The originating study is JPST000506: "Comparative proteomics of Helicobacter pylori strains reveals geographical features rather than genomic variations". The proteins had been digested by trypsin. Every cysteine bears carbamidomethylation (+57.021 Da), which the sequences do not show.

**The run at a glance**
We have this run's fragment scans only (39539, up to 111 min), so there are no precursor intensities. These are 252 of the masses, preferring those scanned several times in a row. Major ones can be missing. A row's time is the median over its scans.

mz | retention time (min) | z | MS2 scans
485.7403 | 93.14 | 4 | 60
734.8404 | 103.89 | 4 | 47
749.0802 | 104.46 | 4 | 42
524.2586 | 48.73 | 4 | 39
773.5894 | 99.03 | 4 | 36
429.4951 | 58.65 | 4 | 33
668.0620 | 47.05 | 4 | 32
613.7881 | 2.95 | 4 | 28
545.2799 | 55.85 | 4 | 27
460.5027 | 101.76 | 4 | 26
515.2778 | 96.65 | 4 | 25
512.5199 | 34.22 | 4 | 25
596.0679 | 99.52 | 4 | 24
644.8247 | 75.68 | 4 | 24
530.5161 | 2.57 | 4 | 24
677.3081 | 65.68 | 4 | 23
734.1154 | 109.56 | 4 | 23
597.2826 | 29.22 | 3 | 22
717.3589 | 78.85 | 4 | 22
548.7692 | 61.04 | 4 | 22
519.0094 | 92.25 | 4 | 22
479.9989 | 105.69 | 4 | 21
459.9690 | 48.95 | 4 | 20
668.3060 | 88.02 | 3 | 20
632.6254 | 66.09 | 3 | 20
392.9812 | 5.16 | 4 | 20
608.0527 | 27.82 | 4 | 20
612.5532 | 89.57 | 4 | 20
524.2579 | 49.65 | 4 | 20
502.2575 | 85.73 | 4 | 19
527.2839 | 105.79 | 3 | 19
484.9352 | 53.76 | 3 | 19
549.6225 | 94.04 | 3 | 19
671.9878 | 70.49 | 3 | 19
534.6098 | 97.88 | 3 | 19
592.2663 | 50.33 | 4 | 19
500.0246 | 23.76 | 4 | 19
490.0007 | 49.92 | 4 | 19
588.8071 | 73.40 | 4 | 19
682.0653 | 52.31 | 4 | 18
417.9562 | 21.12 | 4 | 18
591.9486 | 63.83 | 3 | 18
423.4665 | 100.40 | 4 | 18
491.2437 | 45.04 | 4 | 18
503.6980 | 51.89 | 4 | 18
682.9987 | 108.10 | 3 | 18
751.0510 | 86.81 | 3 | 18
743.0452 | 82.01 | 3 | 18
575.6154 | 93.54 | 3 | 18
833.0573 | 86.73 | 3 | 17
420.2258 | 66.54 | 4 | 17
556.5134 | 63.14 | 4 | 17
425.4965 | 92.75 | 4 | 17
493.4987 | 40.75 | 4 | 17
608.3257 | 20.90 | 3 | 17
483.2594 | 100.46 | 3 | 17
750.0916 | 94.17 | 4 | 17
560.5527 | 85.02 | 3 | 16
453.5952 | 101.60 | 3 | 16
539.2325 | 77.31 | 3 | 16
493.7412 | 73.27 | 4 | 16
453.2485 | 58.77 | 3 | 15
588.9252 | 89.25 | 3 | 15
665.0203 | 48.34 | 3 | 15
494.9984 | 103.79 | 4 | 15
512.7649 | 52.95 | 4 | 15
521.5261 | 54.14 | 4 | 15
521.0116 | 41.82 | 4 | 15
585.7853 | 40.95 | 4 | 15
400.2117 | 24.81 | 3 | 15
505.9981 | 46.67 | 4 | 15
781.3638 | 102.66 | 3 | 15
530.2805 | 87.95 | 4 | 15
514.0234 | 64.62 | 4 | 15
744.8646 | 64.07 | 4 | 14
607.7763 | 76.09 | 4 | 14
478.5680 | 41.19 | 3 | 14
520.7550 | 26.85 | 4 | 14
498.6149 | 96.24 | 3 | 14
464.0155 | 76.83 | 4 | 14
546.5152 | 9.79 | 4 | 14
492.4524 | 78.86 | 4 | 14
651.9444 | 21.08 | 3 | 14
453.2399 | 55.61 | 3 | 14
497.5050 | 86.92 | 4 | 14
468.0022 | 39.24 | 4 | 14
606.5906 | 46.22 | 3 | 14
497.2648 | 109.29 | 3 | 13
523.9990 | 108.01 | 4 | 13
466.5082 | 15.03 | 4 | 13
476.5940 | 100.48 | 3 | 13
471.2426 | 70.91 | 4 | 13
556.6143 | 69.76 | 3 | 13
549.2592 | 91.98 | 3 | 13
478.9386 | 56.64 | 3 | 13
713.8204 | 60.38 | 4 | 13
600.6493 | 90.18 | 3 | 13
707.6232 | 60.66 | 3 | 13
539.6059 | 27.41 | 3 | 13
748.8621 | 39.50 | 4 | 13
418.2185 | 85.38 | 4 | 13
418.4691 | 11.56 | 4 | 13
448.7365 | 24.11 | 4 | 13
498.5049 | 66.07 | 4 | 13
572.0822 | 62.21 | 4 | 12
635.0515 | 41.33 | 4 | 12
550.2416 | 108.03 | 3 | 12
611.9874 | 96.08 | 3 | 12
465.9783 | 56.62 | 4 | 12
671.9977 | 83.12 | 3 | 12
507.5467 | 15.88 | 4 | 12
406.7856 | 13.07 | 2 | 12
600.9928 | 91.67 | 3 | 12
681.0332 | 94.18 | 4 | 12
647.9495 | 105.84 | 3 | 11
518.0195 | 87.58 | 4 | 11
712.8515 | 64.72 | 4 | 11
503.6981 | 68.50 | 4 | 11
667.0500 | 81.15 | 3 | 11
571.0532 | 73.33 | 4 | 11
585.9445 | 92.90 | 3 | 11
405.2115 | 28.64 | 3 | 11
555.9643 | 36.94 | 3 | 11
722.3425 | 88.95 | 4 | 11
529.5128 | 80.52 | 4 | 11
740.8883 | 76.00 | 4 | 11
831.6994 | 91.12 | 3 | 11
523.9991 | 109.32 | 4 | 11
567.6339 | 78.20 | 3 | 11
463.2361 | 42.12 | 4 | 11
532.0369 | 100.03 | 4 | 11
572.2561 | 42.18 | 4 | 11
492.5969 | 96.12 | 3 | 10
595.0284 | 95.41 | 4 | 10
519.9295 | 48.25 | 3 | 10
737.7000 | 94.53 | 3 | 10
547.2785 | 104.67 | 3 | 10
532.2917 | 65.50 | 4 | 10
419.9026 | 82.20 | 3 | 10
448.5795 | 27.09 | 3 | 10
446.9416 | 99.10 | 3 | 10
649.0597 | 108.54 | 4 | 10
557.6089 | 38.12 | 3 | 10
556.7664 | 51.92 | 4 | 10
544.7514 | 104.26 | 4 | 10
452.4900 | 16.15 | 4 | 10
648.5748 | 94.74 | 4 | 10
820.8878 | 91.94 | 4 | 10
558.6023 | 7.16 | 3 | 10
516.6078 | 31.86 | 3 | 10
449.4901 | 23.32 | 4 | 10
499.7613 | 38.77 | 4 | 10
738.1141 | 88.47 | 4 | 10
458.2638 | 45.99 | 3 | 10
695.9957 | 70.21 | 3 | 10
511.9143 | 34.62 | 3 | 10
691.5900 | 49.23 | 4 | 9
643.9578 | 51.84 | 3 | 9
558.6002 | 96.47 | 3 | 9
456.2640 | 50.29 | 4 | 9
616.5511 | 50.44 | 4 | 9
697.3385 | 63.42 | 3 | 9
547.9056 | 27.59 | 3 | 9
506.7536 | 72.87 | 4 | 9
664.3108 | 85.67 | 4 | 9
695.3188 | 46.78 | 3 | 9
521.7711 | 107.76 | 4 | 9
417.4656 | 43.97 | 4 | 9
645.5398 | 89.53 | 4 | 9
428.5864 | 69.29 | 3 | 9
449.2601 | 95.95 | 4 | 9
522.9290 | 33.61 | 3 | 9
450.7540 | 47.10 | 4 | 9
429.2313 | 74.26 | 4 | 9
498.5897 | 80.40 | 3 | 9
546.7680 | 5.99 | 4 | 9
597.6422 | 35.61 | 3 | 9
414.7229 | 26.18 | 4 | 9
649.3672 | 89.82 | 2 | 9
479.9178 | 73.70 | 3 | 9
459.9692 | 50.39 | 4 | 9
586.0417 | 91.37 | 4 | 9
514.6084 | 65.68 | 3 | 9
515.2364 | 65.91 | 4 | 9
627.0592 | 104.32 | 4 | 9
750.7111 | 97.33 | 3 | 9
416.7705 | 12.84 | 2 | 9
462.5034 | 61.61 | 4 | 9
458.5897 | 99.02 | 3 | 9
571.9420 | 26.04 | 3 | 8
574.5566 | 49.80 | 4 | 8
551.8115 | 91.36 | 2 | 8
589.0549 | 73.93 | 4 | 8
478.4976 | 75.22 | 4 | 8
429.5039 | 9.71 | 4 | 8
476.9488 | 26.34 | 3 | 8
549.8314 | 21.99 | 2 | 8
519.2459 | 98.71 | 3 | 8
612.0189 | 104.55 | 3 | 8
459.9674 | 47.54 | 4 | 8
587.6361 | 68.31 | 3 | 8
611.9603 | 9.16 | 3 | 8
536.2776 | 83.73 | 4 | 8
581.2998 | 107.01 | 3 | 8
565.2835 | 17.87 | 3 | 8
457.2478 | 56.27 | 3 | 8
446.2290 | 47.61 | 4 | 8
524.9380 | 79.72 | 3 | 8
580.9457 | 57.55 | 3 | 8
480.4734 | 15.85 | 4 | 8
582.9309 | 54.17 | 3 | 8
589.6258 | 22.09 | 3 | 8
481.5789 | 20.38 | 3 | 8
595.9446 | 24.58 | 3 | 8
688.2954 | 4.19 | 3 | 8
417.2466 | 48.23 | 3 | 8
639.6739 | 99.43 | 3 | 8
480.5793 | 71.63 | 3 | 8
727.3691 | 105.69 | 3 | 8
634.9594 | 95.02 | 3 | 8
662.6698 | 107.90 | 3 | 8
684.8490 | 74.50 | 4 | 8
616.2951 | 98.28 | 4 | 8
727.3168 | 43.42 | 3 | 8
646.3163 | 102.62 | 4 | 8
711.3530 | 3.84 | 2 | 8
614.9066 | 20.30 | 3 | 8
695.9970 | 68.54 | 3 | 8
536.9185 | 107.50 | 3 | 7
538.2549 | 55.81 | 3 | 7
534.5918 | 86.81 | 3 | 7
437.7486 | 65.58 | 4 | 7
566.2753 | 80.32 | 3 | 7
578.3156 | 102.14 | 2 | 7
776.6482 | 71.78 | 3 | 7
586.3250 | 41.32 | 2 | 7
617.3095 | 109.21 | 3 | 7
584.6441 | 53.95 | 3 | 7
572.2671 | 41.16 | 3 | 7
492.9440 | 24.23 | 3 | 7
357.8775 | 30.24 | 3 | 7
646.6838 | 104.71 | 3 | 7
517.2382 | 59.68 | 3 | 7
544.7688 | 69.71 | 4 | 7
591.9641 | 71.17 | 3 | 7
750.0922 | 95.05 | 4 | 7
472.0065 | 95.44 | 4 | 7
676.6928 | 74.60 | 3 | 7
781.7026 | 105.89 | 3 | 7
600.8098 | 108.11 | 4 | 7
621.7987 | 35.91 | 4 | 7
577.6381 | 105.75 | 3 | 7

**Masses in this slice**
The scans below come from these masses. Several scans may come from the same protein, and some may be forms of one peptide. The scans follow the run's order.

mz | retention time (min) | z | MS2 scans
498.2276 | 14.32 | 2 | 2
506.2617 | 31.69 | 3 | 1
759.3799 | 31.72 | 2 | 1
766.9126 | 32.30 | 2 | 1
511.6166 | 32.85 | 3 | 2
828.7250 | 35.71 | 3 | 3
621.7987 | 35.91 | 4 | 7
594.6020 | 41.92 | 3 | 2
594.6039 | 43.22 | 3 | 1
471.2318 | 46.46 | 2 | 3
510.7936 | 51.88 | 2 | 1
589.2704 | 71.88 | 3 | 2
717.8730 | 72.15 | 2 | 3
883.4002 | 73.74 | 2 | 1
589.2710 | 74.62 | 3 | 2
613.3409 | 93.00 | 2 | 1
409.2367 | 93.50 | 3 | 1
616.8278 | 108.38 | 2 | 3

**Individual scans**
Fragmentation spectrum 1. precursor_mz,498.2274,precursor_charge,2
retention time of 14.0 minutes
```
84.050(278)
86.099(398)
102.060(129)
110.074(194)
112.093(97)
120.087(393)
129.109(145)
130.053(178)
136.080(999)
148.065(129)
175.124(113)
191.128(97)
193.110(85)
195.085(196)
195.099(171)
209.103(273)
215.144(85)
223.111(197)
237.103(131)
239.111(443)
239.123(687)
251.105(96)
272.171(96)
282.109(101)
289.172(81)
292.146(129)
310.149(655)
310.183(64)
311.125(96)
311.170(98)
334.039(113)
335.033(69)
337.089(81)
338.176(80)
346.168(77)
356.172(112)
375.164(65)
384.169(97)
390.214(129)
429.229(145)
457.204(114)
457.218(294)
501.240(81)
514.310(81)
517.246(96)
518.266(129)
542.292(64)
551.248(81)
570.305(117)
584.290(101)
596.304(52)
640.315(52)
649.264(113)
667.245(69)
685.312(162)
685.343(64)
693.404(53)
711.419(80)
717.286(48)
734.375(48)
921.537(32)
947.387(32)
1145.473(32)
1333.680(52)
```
Fragment annotation:
148.065  y1+ +E
311.125  y2+ +Y
239.111  b2+ +TH
310.149  b3+ +A
457.218  b4+ +F
570.305  b5+ +L
685.343  b6+ +D
130.053  y1-H2O+
292.146  b3-H2O+
429.229  a4+
356.172  HAF internal
86.099  immonium L/I
Call: THAFLDYE
P(correct): 0.99
Protein: Protein hydE (F7218_07505, A0A7K1P1W0)

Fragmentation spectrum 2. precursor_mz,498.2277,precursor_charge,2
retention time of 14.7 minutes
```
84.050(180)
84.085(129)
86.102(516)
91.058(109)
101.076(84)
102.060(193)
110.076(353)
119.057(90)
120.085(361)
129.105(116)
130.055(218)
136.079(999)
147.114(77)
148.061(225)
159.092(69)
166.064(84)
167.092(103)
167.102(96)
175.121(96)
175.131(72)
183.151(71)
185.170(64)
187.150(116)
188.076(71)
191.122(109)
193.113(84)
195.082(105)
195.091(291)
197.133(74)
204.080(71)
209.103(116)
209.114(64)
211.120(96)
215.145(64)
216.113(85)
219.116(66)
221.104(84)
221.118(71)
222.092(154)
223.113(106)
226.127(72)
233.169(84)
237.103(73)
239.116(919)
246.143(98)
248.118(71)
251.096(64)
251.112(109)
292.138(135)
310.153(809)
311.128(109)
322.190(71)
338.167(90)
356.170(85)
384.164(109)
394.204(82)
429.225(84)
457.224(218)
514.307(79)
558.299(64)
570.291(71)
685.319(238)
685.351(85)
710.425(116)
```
The same precursor as scan 1. Shared peaks include that scan's b2+, b3+, b4+, b5+, y1+ and y2+.
Fragment annotation:
148.061  y1+ +E
311.128  y2+ +Y
239.116  b2+ +TH
310.153  b3+ +A
457.224  b4+ +F
570.291  b5+ +L
685.319  b6+ +D
130.055  y1-H2O+
221.104  b2-H2O+
292.138  b3-H2O+
211.120  a2+
429.225  a4+
356.170  HAF internal
136.079  immonium Y
Call: THAFLDYE
P(correct): 0.99
Protein: Protein hydE (F7218_07505, A0A7K1P1W0)

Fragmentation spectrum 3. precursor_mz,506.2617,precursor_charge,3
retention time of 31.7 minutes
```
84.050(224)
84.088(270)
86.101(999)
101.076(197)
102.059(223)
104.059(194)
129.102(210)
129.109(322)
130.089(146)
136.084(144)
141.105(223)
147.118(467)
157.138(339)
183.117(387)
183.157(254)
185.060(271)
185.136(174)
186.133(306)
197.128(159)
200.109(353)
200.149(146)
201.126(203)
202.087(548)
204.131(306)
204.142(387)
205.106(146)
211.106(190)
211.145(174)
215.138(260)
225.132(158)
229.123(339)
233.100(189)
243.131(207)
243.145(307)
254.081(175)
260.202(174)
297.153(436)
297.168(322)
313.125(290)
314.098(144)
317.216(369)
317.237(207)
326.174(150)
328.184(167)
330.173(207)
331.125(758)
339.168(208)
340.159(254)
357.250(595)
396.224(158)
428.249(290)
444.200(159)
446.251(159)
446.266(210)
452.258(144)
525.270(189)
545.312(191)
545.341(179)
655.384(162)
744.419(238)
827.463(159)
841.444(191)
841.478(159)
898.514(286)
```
Fragment annotation:
147.118  y1+ +K
204.131  y2+ +G
317.216  y3+ +L
446.266  y4+ +E
545.341  y5+ +V
744.419  y7+ +AQ
841.478  y8+ +P
396.224  y11+++ +IMT
202.087  b2+ +NS
331.125  b3+ +E
444.200  b4+ +I
129.102  y1-H2O+
130.089  y1-NH3+
428.249  y4-H2O+
655.384  y6-H2O+
328.184  y6-H2O++
185.060  b2-NH3+
313.125  b3-H2O+
314.098  b3-NH3+
297.153  PAQ internal
525.270  PAQVE internal
Call: NSEIMTPAQVELGK
P(correct): 0.99
Protein: Cytochrome-c peroxidase (HG562_07255, A0AAE7P742)

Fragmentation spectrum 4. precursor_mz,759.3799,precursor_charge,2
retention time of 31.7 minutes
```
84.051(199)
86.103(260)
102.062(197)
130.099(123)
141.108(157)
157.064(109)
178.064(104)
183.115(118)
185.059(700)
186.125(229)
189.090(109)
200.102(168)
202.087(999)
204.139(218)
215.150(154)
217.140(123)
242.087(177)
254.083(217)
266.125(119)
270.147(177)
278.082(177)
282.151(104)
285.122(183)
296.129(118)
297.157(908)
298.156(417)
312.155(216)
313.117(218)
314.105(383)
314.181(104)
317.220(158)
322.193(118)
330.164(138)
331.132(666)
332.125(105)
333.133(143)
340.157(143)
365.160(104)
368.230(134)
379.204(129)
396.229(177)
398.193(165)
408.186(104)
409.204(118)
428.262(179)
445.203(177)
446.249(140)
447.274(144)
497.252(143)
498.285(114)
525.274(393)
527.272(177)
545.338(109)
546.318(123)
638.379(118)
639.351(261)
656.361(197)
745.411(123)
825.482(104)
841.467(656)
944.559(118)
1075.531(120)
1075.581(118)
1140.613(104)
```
Fragment annotation:
204.139  y2+ +GK
317.220  y3+ +L
446.249  y4+ +E
545.338  y5+ +V
841.467  y8+ +PAQ
202.087  b2+ +NS
331.132  b3+ +E
186.125  y2-H2O+
428.262  y4-H2O+
656.361  y6-NH3+
185.059  b2-NH3+
313.117  b3-H2O+
314.105  b3-NH3+
270.147  TPA internal
297.157  PAQ internal
396.229  PAQV internal
525.274  PAQVE internal
298.156  PAQ internal iso1
Call: NSEIMTPAQVELGK picked at isotope +1
P(correct): 0.70
Alternatives: N(deam)SEIMTPAQVELGK, probability 0.15
Protein: Cytochrome-c peroxidase (HG562_07255, A0AAE7P742), if the peptide is right

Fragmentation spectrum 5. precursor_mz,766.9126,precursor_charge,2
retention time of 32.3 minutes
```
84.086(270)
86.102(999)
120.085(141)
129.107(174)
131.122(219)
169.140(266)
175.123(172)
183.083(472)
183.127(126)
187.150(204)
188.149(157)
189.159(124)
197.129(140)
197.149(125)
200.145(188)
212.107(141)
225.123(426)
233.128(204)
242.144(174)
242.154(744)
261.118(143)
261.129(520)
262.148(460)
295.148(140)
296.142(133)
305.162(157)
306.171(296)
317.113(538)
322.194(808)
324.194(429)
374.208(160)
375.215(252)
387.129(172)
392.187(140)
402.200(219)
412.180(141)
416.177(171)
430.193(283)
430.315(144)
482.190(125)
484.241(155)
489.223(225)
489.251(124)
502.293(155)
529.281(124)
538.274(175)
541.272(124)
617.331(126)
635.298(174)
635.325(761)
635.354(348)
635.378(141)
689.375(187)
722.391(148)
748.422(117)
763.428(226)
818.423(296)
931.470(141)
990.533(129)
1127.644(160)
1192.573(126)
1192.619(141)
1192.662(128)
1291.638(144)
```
Fragment annotation:
262.148  y2+ +DK
375.215  y3+ +I
538.274  y4+ +Y
635.354  y5+ +P
763.428  y6+ +K
990.533  y8+ +NL
1192.619  y10+ +SD
1291.638  y11+ +V
242.154  b2+ +IQ
617.331  y5-H2O+
225.123  b2-NH3+
324.194  b3-NH3+
489.251  b9-H2O++
374.208  PYI internal
416.177  VSDN internal
430.193  QVSD internal
489.223  PYID internal
502.293  LKPY internal
Call: IQVSDNLKPYIDK
P(correct): 0.99
Protein: Neuraminyllactose-binding hemagglutinin (BB468_07300, A0AB36S200)

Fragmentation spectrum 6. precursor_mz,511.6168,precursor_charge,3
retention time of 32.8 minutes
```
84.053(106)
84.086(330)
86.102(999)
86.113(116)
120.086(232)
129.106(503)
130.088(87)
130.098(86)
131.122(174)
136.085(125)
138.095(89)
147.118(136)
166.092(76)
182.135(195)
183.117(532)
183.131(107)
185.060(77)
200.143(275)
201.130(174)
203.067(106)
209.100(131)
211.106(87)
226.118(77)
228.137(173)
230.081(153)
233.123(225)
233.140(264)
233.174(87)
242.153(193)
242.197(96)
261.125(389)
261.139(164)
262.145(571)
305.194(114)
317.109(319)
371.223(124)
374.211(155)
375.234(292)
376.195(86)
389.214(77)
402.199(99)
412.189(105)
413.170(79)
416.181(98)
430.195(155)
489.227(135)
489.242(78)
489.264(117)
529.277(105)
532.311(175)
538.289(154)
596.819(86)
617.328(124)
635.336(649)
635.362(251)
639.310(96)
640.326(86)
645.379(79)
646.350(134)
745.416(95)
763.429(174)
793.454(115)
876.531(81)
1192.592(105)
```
Same neutral mass as scan 5, in a different charge state. Shared peaks include that scan's b2+, y2+ and y6+.
Fragment annotation:
147.118  y1+ +K
262.145  y2+ +D
375.234  y3+ +I
538.289  y4+ +Y
635.336  y5+ +P
763.429  y6+ +K
876.531  y7+ +L
1192.592  y10+ +SDN
596.819  y10++
646.350  y11++ +V
242.153  b2+ +IQ
129.106  y1-H2O+
130.088  y1-NH3+
261.139  y4-NH3++
617.328  y5-H2O+
745.416  y6-H2O+
639.310  b6-H2O+
489.264  b9-H2O++
317.109  SDN internal
374.211  PYI internal
416.181  VSDN internal
430.195  QVSD internal
489.242  PYID internal
Call: IQVSDNLKPYIDK
P(correct): 0.99
Protein: Neuraminyllactose-binding hemagglutinin (BB468_07300, A0AB36S200)

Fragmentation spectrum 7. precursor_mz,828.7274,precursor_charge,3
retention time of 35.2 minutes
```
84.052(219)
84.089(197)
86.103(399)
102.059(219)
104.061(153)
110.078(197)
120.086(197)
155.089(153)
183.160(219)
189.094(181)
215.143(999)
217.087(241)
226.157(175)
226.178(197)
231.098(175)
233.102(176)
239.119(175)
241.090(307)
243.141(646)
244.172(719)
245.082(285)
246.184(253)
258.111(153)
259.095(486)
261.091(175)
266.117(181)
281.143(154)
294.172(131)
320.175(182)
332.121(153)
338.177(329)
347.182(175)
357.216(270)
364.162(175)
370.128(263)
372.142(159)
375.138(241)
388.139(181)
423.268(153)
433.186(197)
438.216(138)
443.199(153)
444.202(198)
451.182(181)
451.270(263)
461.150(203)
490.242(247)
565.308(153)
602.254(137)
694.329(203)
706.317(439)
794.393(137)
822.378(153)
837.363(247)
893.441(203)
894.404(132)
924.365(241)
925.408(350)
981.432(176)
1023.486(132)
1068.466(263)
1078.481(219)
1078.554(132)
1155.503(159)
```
Fragment annotation:
244.172  y2+ +PK
894.404  y8+
981.432  y9+ +S
1068.466  y10+ +S
338.177  b3+ +VTH
451.270  b4+ +L
565.308  b5+ +N
694.329  b6+ +E
822.378  b7+ +Q
893.441  b8+ +A
1078.554  b10+ +QG
226.157  y2-H2O+
320.175  b3-H2O+
438.216  b8-H2O++
925.408  b17-NH3++
423.268  a4+
375.138  MGAD internal
451.182  SSFE internal
Call: VTHLNEQAQGPIQSSFEMGADPK
P(correct): 0.99
Protein: Cytochrome-c peroxidase (HG562_07255, A0AAE7P742)

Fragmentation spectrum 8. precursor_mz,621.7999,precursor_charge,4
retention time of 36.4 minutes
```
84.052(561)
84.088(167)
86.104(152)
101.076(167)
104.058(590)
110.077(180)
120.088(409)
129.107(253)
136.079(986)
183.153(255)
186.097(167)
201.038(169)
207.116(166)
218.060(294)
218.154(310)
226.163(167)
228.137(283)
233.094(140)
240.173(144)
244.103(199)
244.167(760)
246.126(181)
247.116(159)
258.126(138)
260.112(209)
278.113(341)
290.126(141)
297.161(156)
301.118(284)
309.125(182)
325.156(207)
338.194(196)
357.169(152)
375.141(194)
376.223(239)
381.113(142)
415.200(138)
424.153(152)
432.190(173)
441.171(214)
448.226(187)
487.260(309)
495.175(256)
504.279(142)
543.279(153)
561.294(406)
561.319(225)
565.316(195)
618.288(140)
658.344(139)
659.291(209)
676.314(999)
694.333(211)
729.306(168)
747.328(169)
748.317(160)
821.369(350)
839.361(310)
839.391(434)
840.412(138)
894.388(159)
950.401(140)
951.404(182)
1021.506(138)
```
The same neutral mass as scan 7, in a different charge state. Recurring here: that scan's b5+, b6+, y2+ and y8+.
Fragment annotation:
244.167  y2+ +PK
487.260  y5+ +GAD
618.288  y6+ +M
747.328  y7+ +E
894.388  y8+ +F
338.194  b3+ +VTH
565.316  b5+ +LN
694.333  b6+ +E
1021.506  b9+ +QAQ
729.306  y7-H2O+
951.404  y18-H2O++
Call: VTHLNEQAQGPIQSSFEMGADPK
P(correct): 0.90
Protein: Cytochrome-c peroxidase (HG562_07255, A0AAE7P742)

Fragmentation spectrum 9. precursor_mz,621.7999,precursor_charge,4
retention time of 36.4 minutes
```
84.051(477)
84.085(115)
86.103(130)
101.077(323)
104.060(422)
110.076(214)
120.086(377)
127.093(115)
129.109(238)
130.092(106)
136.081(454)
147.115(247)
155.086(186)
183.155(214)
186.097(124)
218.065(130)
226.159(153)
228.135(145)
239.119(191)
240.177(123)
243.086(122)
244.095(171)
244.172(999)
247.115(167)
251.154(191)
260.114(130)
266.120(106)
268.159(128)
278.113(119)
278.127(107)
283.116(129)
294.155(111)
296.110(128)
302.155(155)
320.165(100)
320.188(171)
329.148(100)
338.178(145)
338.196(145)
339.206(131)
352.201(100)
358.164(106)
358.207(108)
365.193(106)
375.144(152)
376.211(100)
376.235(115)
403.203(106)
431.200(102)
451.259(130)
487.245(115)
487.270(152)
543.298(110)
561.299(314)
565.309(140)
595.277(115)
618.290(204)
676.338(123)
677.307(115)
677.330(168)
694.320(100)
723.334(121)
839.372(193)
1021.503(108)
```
Same precursor as scan 8 and at about the same time. Shared peaks include scan 8's b5+, b9+, y2+ and y6+.
Fragment annotation:
147.115  y1+ +K
244.172  y2+ +P
487.245  y5+ +GAD
618.290  y6+ +M
338.178  b3+ +VTH
451.259  b4+ +L
565.309  b5+ +N
1021.503  b9+
723.334  y14-H2O++
320.165  b3-H2O+
676.338  b6-H2O+
677.330  b6-NH3+
403.203  b7-NH3++
244.095  GAD internal
329.148  EQA internal
339.206  PIQ internal
352.201  THL internal
365.193  HLN internal
Call: VTHLNEQAQGPIQSSFEMGADPK
P(correct): 0.90
Protein: Cytochrome-c peroxidase (HG562_07255, A0AAE7P742)

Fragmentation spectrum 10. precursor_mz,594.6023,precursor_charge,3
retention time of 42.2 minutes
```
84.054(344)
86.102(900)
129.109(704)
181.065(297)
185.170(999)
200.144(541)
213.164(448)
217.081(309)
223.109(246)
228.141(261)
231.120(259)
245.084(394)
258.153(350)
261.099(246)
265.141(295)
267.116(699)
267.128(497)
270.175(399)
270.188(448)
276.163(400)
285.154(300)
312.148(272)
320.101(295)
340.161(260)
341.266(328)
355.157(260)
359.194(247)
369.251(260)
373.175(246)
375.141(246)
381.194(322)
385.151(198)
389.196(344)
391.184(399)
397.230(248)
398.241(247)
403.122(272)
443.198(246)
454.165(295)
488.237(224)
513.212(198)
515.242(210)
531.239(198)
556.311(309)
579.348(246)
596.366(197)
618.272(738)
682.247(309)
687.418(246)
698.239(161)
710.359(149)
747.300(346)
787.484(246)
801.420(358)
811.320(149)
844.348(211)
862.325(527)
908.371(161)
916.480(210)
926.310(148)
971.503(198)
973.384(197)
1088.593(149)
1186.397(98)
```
Fragment annotation:
276.163  y2+ +EK
391.184  y3+ +D
682.247  y6+ +SGM(ox)
811.320  y7+ +E
926.310  y8+ +D
1186.397  y10+ +ME
213.164  b2+ +LV
270.175  b3+ +G
369.251  b4+ +V
596.366  b6+ +LN
971.503  b9+ +MED
258.153  y2-H2O+
373.175  y3-H2O+
261.099  y4-NH3++
531.239  y5-CH4SO+
618.272  y6-CH4SO+
579.348  b6-NH3+
185.170  a2+
375.141  NME internal
Call: LVGVLNMEDESGM(ox)DEK
P(correct): 0.99
Protein: Inorganic pyrophosphatase (ppa, P56153)

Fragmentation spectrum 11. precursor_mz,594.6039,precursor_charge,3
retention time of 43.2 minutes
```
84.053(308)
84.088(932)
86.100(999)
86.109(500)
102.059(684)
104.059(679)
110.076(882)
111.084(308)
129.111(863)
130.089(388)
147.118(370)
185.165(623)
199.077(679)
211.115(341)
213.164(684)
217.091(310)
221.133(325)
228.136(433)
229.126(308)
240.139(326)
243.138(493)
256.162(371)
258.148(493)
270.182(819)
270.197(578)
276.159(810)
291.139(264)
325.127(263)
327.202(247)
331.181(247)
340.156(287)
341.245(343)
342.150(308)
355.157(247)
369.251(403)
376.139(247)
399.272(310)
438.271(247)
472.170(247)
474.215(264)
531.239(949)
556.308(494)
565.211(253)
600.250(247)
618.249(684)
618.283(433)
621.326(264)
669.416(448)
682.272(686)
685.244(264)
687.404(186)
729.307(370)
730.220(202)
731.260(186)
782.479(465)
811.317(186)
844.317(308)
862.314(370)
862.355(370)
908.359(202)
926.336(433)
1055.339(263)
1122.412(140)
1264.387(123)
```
Same precursor as scan 10. The peaks in common include that scan's b2+, b3+, b4+, y2+ and y7+.
Fragment annotation:
147.118  y1+ +K
276.159  y2+ +E
682.272  y6+
811.317  y7+ +E
926.336  y8+ +D
213.164  b2+ +LV
270.182  b3+ +G
369.251  b4+ +V
130.089  y1-NH3+
258.148  y2-H2O+
474.215  y4-CH4SO+
531.239  y5-CH4SO+
618.283  y6-CH4SO+
862.355  y8-CH4SO+
908.359  y8-H2O+
185.165  a2+
256.162  VGV internal
327.202  VLN internal
Call: LVGVLNMEDESGM(ox)DEK
P(correct): 0.99
Protein: Inorganic pyrophosphatase (ppa, P56153)

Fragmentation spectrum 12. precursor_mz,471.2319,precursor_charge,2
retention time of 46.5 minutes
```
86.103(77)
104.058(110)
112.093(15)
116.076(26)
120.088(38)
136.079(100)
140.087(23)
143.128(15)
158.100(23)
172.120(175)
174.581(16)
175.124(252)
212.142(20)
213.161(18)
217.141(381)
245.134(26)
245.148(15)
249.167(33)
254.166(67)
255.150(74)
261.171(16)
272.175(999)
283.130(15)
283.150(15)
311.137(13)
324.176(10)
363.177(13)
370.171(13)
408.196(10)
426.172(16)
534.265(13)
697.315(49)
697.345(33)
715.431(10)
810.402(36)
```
Fragment annotation:
175.124  y1+ +R
272.175  y2+ +P
534.265  y4+ +FD
697.345  y5+ +Y
810.402  y6+ +L
245.134  b2+ +ML
408.196  b3+ +Y
254.166  y2-H2O+
255.150  y2-NH3+
370.171  y3-NH3+
217.141  a2+
283.150  YF-CO internal
311.137  YF internal
426.172  YFD internal
136.079  immonium Y
Call: MLYFDPR
P(correct): 0.99
Protein: Cytochrome-c peroxidase (HG562_07255, A0AAE7P742)

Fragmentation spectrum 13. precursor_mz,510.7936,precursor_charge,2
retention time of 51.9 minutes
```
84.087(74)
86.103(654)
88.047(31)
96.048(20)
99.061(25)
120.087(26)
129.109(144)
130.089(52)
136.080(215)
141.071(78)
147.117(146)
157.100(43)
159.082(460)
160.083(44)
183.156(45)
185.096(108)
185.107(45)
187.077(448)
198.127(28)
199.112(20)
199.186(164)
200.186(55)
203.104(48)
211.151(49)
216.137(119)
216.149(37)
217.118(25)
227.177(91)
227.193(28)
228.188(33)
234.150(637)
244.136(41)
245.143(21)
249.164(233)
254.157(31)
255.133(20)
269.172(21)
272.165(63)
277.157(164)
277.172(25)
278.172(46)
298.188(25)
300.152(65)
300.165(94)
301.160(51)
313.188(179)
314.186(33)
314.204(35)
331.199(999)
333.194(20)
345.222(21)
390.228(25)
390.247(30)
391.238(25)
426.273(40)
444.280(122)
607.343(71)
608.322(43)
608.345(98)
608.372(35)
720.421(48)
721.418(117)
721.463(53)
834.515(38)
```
Fragment annotation:
147.117  y1+ +K
234.150  y2+ +S
331.199  y3+ +P
444.280  y4+ +L
607.343  y5+ +Y
720.421  y6+ +I
187.077  b2+ +DA
300.152  b3+ +L
130.089  y1-NH3+
216.137  y2-H2O+
217.118  y2-NH3+
313.188  y3-H2O+
426.273  y4-H2O+
159.082  a2+
272.165  a3+
157.100  PS-CO internal
185.096  PS internal
227.177  LI internal
249.164  IY-CO internal
277.157  IY internal
160.083  a2+ iso1
314.186  y3-H2O+ iso1
608.345  y5+ iso1
721.418  y6+ iso1
Call: DALIYLPSK picked at isotope +1
P(correct): 0.90
Alternatives: EGLNLFISK, probability 0.05
Protein: L-glutamate gamma-semialdehyde dehydrogenase (A0A6F8ESG6)

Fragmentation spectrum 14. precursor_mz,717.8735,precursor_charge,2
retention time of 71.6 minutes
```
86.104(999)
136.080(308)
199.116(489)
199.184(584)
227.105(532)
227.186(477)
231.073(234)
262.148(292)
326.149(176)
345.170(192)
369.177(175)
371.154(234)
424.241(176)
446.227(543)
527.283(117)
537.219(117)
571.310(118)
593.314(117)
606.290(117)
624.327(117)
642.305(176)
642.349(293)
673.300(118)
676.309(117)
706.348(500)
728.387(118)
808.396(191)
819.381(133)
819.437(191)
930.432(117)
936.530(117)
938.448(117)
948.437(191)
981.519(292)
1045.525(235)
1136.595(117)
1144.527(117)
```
Fragment annotation:
262.148  y2+ +DK
706.348  y6+
819.437  y7+ +L
1045.525  y9+ +PE
227.186  b2+ +IL
345.170  y3-H2O+
446.227  y4-CH4SO+
642.349  y6-CH4SO+
930.432  y8-H2O+
981.519  y9-CH4SO+
199.184  a2+
Call: ILYPELPVM(ox)TDK
P(correct): 0.60
Alternatives: IIYPELPVM(ox)TDK, probability 0.30
Protein: Cytochrome-c peroxidase (HG562_07255, A0AAE7P742)

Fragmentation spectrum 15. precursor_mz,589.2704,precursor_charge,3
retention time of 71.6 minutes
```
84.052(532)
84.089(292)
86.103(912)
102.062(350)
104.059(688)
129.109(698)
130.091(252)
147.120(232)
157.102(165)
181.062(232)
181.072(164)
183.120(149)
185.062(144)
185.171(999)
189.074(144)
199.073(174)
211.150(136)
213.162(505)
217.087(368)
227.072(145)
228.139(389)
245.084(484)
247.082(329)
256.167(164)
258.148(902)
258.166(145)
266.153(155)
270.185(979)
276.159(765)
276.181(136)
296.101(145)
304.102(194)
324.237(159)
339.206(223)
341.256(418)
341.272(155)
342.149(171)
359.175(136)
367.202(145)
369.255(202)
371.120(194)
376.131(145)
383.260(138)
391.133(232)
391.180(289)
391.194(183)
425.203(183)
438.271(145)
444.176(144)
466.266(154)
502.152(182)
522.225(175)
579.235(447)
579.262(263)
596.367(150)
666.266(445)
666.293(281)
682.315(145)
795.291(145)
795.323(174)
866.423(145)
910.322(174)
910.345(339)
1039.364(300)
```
Against scan 10, this peptide measures about 16.00 Da lighter. The peaks in common include that scan's b2+, b4+, b6+, y2+ and y3+. Moved by the same mass: scan 10's y6+ to 666.266, y7+ to 795.323.
Fragment annotation:
276.159  y2+ +EK
391.180  y3+ +D
522.225  y4+ +M
579.235  y5+ +G
666.266  y6+ +S
795.323  y7+ +E
910.345  y8+ +D
1039.364  y9+ +E
213.162  b2+ +LV
270.185  b3+ +G
369.255  b4+ +V
596.367  b6+ +LN
130.091  y1-NH3+
258.148  y2-H2O+
185.171  a2+
341.256  a4+
256.167  VGV internal
359.175  LNM internal
391.133  SGMD internal
Call: LVGVLNMEDESGMDEK
P(correct): 0.99
Protein: Inorganic pyrophosphatase (ppa, P56153)

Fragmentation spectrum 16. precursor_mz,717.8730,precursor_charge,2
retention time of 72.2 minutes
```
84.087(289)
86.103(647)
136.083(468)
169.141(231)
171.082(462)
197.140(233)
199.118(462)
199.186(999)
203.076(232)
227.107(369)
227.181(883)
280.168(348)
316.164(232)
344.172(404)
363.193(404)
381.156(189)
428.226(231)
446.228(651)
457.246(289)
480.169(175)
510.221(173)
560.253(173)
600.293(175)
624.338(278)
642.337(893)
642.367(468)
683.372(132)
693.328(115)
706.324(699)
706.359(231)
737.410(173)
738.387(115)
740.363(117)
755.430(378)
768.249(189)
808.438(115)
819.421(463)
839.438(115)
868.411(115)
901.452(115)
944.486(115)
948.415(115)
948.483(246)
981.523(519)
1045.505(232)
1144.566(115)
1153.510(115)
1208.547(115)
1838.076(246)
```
Fragment annotation:
363.193  y3+ +TDK
510.221  y4+ +M(ox)
706.359  y6+ +PV
819.421  y7+ +L
948.483  y8+ +E
1045.505  y9+ +P
1208.547  y10+ +Y
227.181  b2+ +IL
446.228  y4-CH4SO+
755.430  y7-CH4SO+
981.523  y9-CH4SO+
808.438  b7-H2O+
199.186  a2+
457.246  LPVM(ox) internal
Call: ILYPELPVM(ox)TDK
P(correct): 0.65
Alternatives: IIYPELPVM(ox)TDK, probability 0.35
Protein: Cytochrome-c peroxidase (HG562_07255, A0AAE7P742)

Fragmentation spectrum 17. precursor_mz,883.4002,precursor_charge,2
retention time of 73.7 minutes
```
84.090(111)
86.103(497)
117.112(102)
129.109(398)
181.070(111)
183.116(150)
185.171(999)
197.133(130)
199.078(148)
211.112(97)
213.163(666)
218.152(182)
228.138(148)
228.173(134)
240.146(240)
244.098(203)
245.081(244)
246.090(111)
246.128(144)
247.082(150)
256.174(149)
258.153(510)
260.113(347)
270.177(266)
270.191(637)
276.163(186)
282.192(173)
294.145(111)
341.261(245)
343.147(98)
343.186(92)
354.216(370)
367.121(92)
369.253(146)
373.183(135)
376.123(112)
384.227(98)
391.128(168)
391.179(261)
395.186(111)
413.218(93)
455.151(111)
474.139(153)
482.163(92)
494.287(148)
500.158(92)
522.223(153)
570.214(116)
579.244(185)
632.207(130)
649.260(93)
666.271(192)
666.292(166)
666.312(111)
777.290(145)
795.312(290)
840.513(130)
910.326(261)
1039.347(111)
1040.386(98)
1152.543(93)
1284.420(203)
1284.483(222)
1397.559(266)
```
The same neutral mass as scan 15, in a different charge state, but 2 min later. Recurring here: scan 15's y2+, y3+, y4+, y5+, y6+, y7+, y8+ and y9+.
Fragment annotation:
276.163  y2+ +EK
391.179  y3+ +D
522.223  y4+ +M
579.244  y5+ +G
666.271  y6+ +S
795.312  y7+ +E
910.326  y8+ +D
1039.347  y9+ +E
1284.483  y11+ +NM
1397.559  y12+ +L
213.163  b2+ +LV
270.177  b3+ +G
369.253  b4+ +V
258.153  y2-H2O+
373.183  y3-H2O+
649.260  y6-NH3+
777.290  y7-H2O+
185.171  a2+
376.123  MED internal
384.227  GVLN internal
391.128  SGMD internal
Call: LVGVLNMEDESGMDEK
P(correct): 0.99
Protein: Inorganic pyrophosphatase (ppa, P56153)

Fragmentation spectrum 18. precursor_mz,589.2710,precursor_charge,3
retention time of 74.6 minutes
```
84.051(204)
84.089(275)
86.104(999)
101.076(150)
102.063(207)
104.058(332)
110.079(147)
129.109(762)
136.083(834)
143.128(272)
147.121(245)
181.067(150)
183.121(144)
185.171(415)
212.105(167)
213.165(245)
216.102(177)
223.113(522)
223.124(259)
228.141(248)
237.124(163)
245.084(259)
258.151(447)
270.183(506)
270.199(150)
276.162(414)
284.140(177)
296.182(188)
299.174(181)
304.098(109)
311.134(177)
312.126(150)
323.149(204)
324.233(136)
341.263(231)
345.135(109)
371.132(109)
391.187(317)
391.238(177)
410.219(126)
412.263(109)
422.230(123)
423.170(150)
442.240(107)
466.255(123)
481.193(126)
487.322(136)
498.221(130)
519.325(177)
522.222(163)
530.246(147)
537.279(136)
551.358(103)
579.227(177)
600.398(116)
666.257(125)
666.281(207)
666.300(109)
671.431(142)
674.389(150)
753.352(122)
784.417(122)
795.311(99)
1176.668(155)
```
The same precursor as scan 15, but 3 min later. Recurring here: that scan's b2+, b3+, y2+, y3+, y4+, y5+, y6+ and y7+.
Fragment annotation:
276.162  y2+ +EK
391.187  y3+ +D
522.222  y4+ +M
579.227  y5+ +G
666.281  y6+ +S
795.311  y7+ +E
213.165  b2+ +LV
270.183  b3+ +G
258.151  y2-H2O+
185.171  a2+
304.098  GMD internal
Call: LVGVLNMEDESGMDEK
P(correct): 0.99
Protein: Inorganic pyrophosphatase (ppa, P56153)

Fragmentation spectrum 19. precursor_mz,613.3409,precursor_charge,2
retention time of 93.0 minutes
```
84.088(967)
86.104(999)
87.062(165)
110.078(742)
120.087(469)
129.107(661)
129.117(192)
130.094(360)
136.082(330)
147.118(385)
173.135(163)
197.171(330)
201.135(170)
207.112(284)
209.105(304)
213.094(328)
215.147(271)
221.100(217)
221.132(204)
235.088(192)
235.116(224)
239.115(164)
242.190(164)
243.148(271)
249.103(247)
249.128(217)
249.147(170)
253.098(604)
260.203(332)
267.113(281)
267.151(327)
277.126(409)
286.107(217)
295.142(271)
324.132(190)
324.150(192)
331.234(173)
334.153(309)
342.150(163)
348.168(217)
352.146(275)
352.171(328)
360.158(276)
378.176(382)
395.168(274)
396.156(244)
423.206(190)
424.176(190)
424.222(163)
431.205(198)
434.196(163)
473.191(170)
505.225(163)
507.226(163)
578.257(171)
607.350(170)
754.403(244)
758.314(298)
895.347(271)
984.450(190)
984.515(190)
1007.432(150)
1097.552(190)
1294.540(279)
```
Fragment annotation:
147.118  y1+ +K
260.203  y2+ +L
331.234  y3+ +A
607.350  y5+ +FE
754.403  y6+ +F
984.515  y8+ +ET
1097.552  y9+ +I
242.190  b2+ +KI
Call: KIETFFEALK
P(correct): 0.90
Protein: Cytochrome-c peroxidase (HG562_07255, A0AAE7P742)

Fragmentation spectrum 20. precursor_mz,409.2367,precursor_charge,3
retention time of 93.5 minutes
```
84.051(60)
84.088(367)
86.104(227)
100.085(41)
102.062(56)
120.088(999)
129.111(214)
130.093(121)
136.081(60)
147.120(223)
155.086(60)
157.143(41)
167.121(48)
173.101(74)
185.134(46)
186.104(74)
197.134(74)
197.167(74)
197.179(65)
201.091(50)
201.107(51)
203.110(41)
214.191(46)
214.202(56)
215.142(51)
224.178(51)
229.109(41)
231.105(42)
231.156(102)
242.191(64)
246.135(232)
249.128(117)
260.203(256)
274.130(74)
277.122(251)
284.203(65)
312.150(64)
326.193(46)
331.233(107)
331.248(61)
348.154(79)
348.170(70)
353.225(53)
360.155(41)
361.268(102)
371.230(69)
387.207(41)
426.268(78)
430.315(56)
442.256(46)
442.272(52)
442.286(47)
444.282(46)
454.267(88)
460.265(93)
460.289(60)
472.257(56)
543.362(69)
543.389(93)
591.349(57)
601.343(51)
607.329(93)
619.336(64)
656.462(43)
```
Same neutral mass as scan 19, at another charge. Shared peaks include scan 19's b2+, y2+ and y3+.
Fragment annotation:
260.203  y2+ +LK
331.233  y3+ +A
460.265  y4+ +E
607.329  y5+ +F
242.191  b2+ +KI
371.230  b3+ +E
619.336  b5+ +TF
442.272  y4-H2O+
224.178  b2-H2O+
353.225  b3-H2O+
454.267  b4-H2O+
601.343  b5-H2O+
214.191  a2+
591.349  a5+
Call: KIETFFEALK
P(correct): 0.99
Protein: Cytochrome-c peroxidase (HG562_07255, A0AAE7P742)

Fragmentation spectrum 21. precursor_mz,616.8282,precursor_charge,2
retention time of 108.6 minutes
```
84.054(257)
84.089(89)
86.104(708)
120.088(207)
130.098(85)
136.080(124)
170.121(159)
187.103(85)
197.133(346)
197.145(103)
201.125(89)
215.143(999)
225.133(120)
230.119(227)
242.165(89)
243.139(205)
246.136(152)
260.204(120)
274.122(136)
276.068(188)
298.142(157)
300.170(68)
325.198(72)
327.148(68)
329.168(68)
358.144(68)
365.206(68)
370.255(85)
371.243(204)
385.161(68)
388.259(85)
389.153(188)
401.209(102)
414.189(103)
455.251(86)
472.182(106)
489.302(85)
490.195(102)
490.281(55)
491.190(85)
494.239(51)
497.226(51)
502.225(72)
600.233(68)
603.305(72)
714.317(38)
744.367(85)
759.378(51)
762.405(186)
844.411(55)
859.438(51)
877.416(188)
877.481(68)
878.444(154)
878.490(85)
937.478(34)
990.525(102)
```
Fragment annotation:
260.204  y2+ +LK
388.259  y3+ +Q
489.302  y4+ +T
762.405  y6+ +CL
877.416  y7+ +D
990.525  y8+ +I
243.139  b2+ +EL
744.367  b6+
371.243  y3-NH3+
859.438  y7-H2O+
215.143  a2+
389.153  IDC internal
490.195  DCLT internal
Call: ELIDCLTQLK
P(correct): 0.99
Protein: Protein hydE (F7218_07505, A0A7K1P1W0)

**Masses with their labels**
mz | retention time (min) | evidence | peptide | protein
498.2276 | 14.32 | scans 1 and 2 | THAFLDYE | Protein hydE (A0A7K1P1W0)
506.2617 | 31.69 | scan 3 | NSEIMTPAQVELGK | Cytochrome-c peroxidase (A0AAE7P742)
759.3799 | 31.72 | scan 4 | NSEIMTPAQVELGK picked at isotope +1 (uncertain) | Cytochrome-c peroxidase (A0AAE7P742), if the peptide is right
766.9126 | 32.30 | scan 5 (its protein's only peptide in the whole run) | IQVSDNLKPYIDK | Neuraminyllactose-binding hemagglutinin (A0AB36S200) (rests on one peptide)
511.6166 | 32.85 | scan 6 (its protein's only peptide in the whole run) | IQVSDNLKPYIDK | Neuraminyllactose-binding hemagglutinin (A0AB36S200) (rests on one peptide)
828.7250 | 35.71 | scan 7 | VTHLNEQAQGPIQSSFEMGADPK | Cytochrome-c peroxidase (A0AAE7P742)
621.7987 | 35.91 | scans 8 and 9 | VTHLNEQAQGPIQSSFEMGADPK | Cytochrome-c peroxidase (A0AAE7P742)
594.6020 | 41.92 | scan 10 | LVGVLNMEDESGM(ox)DEK | ppa
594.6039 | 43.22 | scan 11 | LVGVLNMEDESGM(ox)DEK | ppa
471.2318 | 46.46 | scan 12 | MLYFDPR | Cytochrome-c peroxidase (A0AAE7P742)
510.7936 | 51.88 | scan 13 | DALIYLPSK picked at isotope +1 | L-glutamate gamma-semialdehyde dehydrogenase (A0A6F8ESG6)
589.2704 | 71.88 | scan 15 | LVGVLNMEDESGMDEK | ppa
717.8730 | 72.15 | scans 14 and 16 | ILYPELPVM(ox)TDK (I or L uncertain) | Cytochrome-c peroxidase (A0AAE7P742)
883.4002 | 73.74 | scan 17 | LVGVLNMEDESGMDEK | ppa
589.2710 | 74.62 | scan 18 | LVGVLNMEDESGMDEK | ppa
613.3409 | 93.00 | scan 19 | KIETFFEALK | Cytochrome-c peroxidase (A0AAE7P742)
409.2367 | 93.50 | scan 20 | KIETFFEALK | Cytochrome-c peroxidase (A0AAE7P742)
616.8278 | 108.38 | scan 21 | ELIDCLTQLK | Protein hydE (A0A7K1P1W0)

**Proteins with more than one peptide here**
- Scans 1, 2 and 21: 2 peptides of Protein hydE (F7218_07505, A0A7K1P1W0). These scans cover residues 136-145 and 505-512 of its 512 residues.
- Scans 3, 7, 8, 9, 12, 14, 16, 19 and 20: 5 peptides of Cytochrome-c peroxidase (HG562_07255, A0AAE7P742). These scans cover residues 59-79, 137-159, 318-327 and 333-344 of its 350 residues. Scan 4 may belong here too.